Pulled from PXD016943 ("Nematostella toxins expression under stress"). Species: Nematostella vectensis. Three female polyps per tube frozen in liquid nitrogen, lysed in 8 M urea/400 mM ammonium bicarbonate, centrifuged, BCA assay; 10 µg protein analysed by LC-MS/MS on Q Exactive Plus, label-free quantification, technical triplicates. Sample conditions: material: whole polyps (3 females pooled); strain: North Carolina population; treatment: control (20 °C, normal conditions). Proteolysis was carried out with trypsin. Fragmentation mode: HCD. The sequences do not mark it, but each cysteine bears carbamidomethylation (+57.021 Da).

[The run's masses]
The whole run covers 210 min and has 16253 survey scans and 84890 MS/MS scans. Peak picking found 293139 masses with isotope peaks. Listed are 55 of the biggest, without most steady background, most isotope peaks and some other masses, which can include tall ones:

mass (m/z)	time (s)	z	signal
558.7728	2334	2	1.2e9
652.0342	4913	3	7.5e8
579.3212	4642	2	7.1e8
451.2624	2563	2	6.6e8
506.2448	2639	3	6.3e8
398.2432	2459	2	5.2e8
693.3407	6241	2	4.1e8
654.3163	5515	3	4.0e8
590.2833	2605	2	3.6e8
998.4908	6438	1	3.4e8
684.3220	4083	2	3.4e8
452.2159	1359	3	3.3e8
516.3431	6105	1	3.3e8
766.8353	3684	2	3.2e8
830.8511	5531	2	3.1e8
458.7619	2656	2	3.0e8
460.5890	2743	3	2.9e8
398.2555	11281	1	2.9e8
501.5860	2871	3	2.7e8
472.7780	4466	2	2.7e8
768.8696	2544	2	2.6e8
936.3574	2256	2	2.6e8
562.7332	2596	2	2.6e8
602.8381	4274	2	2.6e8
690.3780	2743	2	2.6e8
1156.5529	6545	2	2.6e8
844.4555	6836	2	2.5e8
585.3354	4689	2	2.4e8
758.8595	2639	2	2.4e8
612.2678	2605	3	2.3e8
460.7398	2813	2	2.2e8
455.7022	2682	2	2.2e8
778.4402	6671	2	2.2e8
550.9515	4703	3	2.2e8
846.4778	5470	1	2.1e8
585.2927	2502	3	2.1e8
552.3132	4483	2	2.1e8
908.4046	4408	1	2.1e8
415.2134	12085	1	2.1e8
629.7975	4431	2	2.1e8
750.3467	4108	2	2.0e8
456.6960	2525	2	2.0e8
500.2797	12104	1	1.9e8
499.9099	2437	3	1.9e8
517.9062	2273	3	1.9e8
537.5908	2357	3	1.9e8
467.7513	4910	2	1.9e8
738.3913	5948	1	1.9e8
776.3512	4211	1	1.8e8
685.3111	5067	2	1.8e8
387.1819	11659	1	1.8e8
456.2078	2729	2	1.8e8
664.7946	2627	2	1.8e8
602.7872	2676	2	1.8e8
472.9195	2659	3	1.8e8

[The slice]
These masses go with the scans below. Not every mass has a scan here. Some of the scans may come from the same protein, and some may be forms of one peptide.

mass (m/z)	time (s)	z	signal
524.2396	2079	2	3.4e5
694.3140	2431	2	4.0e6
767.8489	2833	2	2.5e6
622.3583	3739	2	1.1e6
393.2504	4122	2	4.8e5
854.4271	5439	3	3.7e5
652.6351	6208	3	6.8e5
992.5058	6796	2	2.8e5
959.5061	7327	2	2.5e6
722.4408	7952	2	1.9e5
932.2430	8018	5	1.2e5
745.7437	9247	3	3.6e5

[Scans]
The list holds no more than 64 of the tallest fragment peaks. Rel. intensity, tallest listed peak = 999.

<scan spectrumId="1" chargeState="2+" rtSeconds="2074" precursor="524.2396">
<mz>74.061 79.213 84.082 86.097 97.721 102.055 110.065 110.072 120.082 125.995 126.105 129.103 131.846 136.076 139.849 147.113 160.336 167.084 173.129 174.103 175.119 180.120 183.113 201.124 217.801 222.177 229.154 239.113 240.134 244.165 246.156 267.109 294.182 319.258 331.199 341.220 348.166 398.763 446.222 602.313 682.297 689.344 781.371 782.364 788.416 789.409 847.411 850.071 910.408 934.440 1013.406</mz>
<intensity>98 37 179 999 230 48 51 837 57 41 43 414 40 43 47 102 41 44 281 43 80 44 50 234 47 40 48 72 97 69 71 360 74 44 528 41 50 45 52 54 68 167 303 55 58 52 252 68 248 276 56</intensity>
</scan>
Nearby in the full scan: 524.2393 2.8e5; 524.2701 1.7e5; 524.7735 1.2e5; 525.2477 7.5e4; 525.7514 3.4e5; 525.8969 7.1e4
Call: HEMGMRMR
P(correct): 35%
Source protein: Uncharacterized protein (NEMVEDRAFT_v1g217955, A7SV49), if the peptide is right
Annotated peaks: y1 = 175.119 | y6 = 781.371 | y7 = 910.408 | b2 = 267.109 | a2 = 239.113 | Imm-E = 102.055 | Imm-H = 110.072

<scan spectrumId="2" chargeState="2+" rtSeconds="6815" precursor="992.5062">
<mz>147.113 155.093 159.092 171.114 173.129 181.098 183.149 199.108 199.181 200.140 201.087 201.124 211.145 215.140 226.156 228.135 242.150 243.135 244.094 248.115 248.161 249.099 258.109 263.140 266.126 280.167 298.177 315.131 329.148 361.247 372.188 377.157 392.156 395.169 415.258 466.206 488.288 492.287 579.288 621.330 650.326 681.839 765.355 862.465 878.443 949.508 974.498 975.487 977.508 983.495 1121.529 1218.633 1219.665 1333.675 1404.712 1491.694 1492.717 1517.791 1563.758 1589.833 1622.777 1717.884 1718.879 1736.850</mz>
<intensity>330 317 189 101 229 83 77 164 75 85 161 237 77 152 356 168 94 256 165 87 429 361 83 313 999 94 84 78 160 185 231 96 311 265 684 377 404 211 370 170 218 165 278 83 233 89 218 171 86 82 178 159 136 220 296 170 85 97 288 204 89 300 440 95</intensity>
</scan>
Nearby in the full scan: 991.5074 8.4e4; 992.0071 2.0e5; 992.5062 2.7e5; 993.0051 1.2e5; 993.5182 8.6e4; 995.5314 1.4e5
Call: QHLINEVDKNEDGMLTK
P(correct): 45%
Source protein: Reticulocalbin-3 (NEMVEDRAFT_v1g86027, A7RLD6), if the peptide is right
Annotated peaks: y1 = 147.113 | y2 = 248.161 | y3 = 361.247 | y15 = 1718.879 | b2 = 266.126 | b4 = 492.287 | b13 = 1492.717 | b15 = 1736.850 | b2-18 = 248.115 | b2-17 = 249.099 | p-18(2+) = 983.495 | int. KNE = 372.188

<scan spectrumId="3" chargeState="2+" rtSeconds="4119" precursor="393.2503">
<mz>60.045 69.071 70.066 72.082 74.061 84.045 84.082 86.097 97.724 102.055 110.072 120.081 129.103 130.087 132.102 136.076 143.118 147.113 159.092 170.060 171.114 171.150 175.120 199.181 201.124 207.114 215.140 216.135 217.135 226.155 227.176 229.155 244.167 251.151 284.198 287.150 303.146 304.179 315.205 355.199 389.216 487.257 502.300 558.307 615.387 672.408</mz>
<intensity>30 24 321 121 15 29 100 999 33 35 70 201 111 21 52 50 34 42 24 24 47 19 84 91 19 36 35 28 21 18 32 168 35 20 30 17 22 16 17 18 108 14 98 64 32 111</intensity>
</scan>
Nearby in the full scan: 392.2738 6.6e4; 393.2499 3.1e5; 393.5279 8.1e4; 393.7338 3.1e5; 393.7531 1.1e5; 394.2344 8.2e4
Call: LGLIVDR
P(correct): 95%
Source protein: Reticulocalbin-3 (NEMVEDRAFT_v1g86027, A7RLD6)
Annotated peaks: y1 = 175.120 | y3 = 389.216 | y4 = 502.300 | y5 = 615.387 | y6 = 672.408 | b2 = 171.114 | b3 = 284.198 | a2 = 143.118 | int. LI-28 = 199.181 | int. LI = 227.176 | Imm-V = 72.082 | Imm-L/I = 86.097

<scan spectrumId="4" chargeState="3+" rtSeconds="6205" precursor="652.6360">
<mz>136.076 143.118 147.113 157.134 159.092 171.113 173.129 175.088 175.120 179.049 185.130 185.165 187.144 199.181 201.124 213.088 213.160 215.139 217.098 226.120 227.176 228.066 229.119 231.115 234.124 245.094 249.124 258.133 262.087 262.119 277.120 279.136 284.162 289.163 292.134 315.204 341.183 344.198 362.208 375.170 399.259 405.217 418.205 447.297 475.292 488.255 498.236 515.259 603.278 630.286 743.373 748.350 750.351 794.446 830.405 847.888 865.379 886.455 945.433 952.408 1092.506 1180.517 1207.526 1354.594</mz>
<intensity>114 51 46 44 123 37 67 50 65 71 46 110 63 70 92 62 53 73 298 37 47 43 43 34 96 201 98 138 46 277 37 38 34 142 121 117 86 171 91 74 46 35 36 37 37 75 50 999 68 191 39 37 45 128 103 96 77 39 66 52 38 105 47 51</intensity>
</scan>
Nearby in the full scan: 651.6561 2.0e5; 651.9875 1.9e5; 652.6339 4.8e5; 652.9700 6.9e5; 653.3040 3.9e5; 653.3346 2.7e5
Call: FNPDKFDFDSLDPENR
P(correct): 99%
Source protein: Calponin-homology (CH) domain-containing protein (NEMVEDRAFT_v1g118436, A7SHE6)
Annotated peaks: y1 = 175.120 | y2 = 289.163 | y3 = 418.205 | y4 = 515.259 | y4(2+) = 258.133 | y5 = 630.286 | y6 = 743.373 | y7 = 830.405 | y8 = 945.433 | y9 = 1092.506 | y10 = 1207.526 | y11 = 1354.594 | y14(2+) = 847.888 | b2 = 262.119 | y4-17 = 498.236 | b2-17 = 245.094 | a2 = 234.124 | int. SL-28 = 173.129 | int. SL = 201.124 | int. PD = 213.088 | int. LD = 229.119 | int. PDK = 341.183 | int. PDKF = 488.255 | int. PDKFD = 603.278 | int. PDKFDF = 750.351

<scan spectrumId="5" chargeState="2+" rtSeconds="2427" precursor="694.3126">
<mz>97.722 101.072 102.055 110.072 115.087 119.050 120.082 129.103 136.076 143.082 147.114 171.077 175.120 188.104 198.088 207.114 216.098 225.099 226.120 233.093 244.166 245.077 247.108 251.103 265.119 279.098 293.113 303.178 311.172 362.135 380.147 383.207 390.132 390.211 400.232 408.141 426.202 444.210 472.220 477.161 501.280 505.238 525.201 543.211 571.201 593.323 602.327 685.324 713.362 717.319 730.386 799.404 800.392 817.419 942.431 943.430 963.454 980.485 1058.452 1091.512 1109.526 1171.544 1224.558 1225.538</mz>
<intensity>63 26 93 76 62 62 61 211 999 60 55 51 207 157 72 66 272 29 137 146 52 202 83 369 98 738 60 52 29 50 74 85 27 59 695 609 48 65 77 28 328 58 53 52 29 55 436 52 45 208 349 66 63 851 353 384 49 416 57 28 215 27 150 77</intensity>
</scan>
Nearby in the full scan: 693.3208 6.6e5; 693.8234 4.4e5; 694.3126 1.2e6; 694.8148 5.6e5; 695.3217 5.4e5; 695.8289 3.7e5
Call: YDEYSQTTPQR
P(correct): 99%
Source protein: Dolichyl-diphosphooligosaccharide--protein glycosyltransferase subunit DAD1 (NEMVEDRAFT_v1g191508, A7SMZ2)
Annotated peaks: y1 = 175.120 | y2 = 303.178 | y3 = 400.232 | y4 = 501.280 | y5 = 602.327 | y6 = 730.386 | y7 = 817.419 | y8 = 980.485 | y9 = 1109.526 | y10 = 1224.558 | b2 = 279.098 | b3 = 408.141 | b4 = 571.201 | y3-17 = 383.207 | y6-17 = 713.362 | y7-18 = 799.404 | y7-17 = 800.392 | y8-17 = 963.454 | y9-18 = 1091.512 | b3-18 = 390.132 | a2 = 251.103 | a3 = 380.147 | a4 = 543.211 | int. SQ-28 = 188.104 | int. SQ-18 = 198.088 | int. SQ = 216.098 | int. PQ = 226.120 | int. DE = 245.077 | int. EY-28 = 265.119 | int. EY = 293.113 | Imm-Q = 101.072 | Imm-E = 102.055 | Imm-Y = 136.076

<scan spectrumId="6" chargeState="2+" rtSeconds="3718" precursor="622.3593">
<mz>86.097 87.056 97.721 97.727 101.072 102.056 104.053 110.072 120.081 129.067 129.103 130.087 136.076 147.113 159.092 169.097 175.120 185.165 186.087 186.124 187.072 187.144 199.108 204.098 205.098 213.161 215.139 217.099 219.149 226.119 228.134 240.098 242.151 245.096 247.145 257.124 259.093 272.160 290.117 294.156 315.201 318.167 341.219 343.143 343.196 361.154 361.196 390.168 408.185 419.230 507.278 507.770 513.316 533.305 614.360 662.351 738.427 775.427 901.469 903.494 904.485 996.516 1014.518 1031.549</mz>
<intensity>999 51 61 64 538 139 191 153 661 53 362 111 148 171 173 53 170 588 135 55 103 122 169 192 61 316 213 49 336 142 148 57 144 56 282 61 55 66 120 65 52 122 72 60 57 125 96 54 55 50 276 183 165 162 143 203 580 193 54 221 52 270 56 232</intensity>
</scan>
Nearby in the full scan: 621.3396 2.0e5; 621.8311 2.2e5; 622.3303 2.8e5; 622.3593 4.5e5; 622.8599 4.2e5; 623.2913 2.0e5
Call: LVQQLESATVR
P(correct): 99%
Source protein: CAP N-terminal domain-containing protein (NEMVEDRAFT_v1g241879, A7S004)
Annotated peaks: y1 = 175.120 | y5 = 533.305 | y6 = 662.351 | y7 = 775.427 | y8 = 903.494 | y9 = 1031.549 | b2 = 213.161 | b3 = 341.219 | y9-17 = 1014.518 | y9-18(2+) = 507.278 | y9-17(2+) = 507.770 | a2 = 185.165 | int. ATV = 272.160 | Imm-L/I = 86.097 | Imm-Q = 101.072 | Imm-E = 102.056

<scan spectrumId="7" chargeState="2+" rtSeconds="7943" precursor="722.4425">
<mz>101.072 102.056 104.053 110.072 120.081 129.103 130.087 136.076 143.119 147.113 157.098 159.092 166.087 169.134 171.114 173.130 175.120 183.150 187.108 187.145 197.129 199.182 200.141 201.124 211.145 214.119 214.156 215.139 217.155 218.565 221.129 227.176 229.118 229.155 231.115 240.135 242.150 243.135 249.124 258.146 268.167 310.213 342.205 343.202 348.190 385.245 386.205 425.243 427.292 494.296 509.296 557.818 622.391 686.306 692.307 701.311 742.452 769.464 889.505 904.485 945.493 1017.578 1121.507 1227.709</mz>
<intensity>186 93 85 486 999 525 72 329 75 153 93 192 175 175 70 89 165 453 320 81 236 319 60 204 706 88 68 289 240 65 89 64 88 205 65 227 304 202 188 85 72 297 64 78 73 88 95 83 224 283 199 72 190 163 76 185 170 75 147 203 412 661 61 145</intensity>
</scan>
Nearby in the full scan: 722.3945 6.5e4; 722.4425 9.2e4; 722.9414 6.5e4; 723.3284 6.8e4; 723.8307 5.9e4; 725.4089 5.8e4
Call: no reliable match

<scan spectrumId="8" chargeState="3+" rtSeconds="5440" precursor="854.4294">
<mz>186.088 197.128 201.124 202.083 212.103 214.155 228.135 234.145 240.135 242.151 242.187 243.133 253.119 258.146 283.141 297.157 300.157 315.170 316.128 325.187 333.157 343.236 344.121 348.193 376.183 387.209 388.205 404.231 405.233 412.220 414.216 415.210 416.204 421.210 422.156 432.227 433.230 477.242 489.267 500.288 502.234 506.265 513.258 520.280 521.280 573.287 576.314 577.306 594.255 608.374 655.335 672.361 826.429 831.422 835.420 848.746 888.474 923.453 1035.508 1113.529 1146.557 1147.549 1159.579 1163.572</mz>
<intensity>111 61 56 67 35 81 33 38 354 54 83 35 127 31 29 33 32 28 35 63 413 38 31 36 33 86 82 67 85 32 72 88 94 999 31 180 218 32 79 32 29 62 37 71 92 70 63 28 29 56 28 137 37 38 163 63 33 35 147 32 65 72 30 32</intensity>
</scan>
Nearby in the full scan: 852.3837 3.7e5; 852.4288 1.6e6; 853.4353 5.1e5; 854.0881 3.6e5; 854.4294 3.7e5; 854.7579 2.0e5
Call: LKTPGDANGDGSPSVQGFDQVLNDK at M+2
P(correct): 85%
Source protein: CAP N-terminal domain-containing protein (NEMVEDRAFT_v1g241879, A7S004)
Annotated peaks: y3 = 376.183 | y4 = 489.267 | y7 = 831.422 | y9 = 1035.508 | y10 = 1163.572 | b2 = 242.187 | b3 = 343.236 | b12 = 1113.529 | y10-18(2+) = 573.287

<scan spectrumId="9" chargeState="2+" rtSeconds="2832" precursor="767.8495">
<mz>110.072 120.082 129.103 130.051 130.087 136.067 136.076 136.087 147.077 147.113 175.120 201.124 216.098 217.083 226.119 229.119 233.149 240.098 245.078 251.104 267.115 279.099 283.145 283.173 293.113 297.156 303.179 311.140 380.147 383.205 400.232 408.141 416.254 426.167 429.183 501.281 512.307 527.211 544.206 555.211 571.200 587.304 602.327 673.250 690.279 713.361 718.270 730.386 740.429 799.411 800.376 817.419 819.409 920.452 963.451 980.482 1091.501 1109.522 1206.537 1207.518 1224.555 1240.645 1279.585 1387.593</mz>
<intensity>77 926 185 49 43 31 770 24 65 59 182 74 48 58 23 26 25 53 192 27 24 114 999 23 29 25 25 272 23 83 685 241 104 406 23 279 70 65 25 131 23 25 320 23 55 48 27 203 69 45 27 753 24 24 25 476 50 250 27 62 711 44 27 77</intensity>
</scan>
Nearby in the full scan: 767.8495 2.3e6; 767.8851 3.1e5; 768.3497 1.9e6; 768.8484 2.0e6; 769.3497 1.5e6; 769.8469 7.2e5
Relative to scan 5, the neutral mass is about 147.07 Da heavier. Shared peaks include scan 5's y3, y4, y5, y6, y7, y8, y9 and y10. Moved by the same mass: scan 5's b2 to 426.167 (b3 here), b3 to 555.211 (b4 here), b4 to 718.270 (b5 here).
Call: FYDEYSQTTPQR
P(correct): 99%
Source protein: Dolichyl-diphosphooligosaccharide--protein glycosyltransferase subunit DAD1 (NEMVEDRAFT_v1g191508, A7SMZ2)
Annotated peaks: y1 = 175.120 | y2 = 303.179 | y3 = 400.232 | y4 = 501.281 | y5 = 602.327 | y6 = 730.386 | y7 = 817.419 | y8 = 980.482 | y9 = 1109.522 | y10 = 1224.555 | b2 = 311.140 | b3 = 426.167 | b4 = 555.211 | b5 = 718.270 | y3-17 = 383.205 | y6-17 = 713.361 | y7-18 = 799.411 | y8-17 = 963.451 | y10-18 = 1206.537 | y10-17 = 1207.518 | a2 = 283.145 | a5 = 690.279 | int. SQ = 216.098 | int. DE-28 = 217.083 | int. PQ = 226.119 | int. DE = 245.078 | int. YS = 251.104 | int. YD = 279.099 | int. EY = 293.113 | int. EYS = 380.147 | int. YDE = 408.141 | Imm-F = 120.082 | Imm-Y = 136.076

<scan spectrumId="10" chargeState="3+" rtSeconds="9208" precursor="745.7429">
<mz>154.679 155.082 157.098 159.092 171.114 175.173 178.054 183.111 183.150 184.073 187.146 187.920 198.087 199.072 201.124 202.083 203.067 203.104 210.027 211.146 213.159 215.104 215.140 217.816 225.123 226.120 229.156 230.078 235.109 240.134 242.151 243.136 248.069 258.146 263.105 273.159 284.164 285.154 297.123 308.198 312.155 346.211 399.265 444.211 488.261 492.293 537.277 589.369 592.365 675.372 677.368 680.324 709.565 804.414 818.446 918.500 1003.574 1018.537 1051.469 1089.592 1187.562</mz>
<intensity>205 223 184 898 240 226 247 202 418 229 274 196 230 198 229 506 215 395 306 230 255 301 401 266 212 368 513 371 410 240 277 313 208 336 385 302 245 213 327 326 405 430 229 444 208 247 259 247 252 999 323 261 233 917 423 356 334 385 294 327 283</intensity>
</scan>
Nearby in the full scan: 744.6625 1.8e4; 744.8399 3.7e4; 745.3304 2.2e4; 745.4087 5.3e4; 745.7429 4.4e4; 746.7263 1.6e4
Call: no reliable match

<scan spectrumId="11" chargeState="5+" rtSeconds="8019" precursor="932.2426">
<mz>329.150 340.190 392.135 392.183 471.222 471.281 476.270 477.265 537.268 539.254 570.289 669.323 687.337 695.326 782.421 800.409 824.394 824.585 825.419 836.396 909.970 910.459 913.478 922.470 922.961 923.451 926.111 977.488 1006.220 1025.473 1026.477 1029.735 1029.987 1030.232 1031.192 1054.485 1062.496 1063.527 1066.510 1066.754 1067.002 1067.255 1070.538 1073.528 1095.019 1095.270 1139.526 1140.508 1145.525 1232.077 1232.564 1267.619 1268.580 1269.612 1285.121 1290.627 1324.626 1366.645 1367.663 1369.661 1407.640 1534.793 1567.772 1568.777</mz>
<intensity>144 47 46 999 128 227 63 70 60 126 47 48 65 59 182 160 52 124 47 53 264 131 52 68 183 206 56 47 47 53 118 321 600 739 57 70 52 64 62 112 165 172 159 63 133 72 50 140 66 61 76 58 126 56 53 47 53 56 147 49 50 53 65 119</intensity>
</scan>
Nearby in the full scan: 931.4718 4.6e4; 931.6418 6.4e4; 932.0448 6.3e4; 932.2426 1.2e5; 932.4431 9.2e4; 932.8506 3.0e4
Call: DYLFPAYDHVGAEAQHLINEVDKNEDGMLTKDEIMDNFEK at M+3
P(correct): 50%
Source protein: Reticulocalbin-3 (NEMVEDRAFT_v1g86027, A7RLD6), if the peptide is right
Annotated peaks: y4 = 537.268 | y8 = 1025.473 | y9 = 1140.508 | y10 = 1268.580 | y11 = 1369.661 | b3 = 392.183 | b4 = 539.254 | y8 iso1 = 1026.477

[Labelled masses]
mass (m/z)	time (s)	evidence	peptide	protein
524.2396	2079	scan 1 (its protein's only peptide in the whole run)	HEMGMRMR (only a guess)	Uncharacterized protein (A7SV49), if the peptide is right (rests on one peptide)
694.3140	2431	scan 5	YDEYSQTTPQR	Dolichyl-diphosphooligosaccharide--protein glycosyltransferase subunit DAD1 (A7SMZ2)
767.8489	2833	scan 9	FYDEYSQTTPQR	Dolichyl-diphosphooligosaccharide--protein glycosyltransferase subunit DAD1 (A7SMZ2)
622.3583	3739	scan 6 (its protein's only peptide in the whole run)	LVQQLESATVR	CAP N-terminal domain-containing protein (A7S004) (rests on one peptide)
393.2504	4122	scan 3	LGLIVDR	Reticulocalbin-3 (A7RLD6)
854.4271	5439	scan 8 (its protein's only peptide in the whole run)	LKTPGDANGDGSPSVQGFDQVLNDK at M+2	CAP N-terminal domain-containing protein (A7S004) (rests on one peptide)
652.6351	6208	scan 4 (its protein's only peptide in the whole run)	FNPDKFDFDSLDPENR	Calponin-homology (CH) domain-containing protein (A7SHE6) (rests on one peptide)
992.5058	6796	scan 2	QHLINEVDKNEDGMLTK (only a guess)	Reticulocalbin-3 (A7RLD6), if the peptide is right
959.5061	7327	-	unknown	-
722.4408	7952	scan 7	unknown	-
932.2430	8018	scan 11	DYLFPAYDHVGAEAQHLINEVDKNEDGMLTKDEIMDNFEK at M+3 (uncertain)	Reticulocalbin-3 (A7RLD6), if the peptide is right
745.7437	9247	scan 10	unknown	-

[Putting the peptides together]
- Scans 5 and 9: 2 peptides of Dolichyl-diphosphooligosaccharide--protein glycosyltransferase subunit DAD1 (NEMVEDRAFT_v1g191508, A7SMZ2). These scans cover residues 14-25 of its 115 residues.
- Scans 6 and 8: 2 peptides of CAP N-terminal domain-containing protein (NEMVEDRAFT_v1g241879, A7S004). These scans cover residues 44-54 and 59-83 of its 238 residues.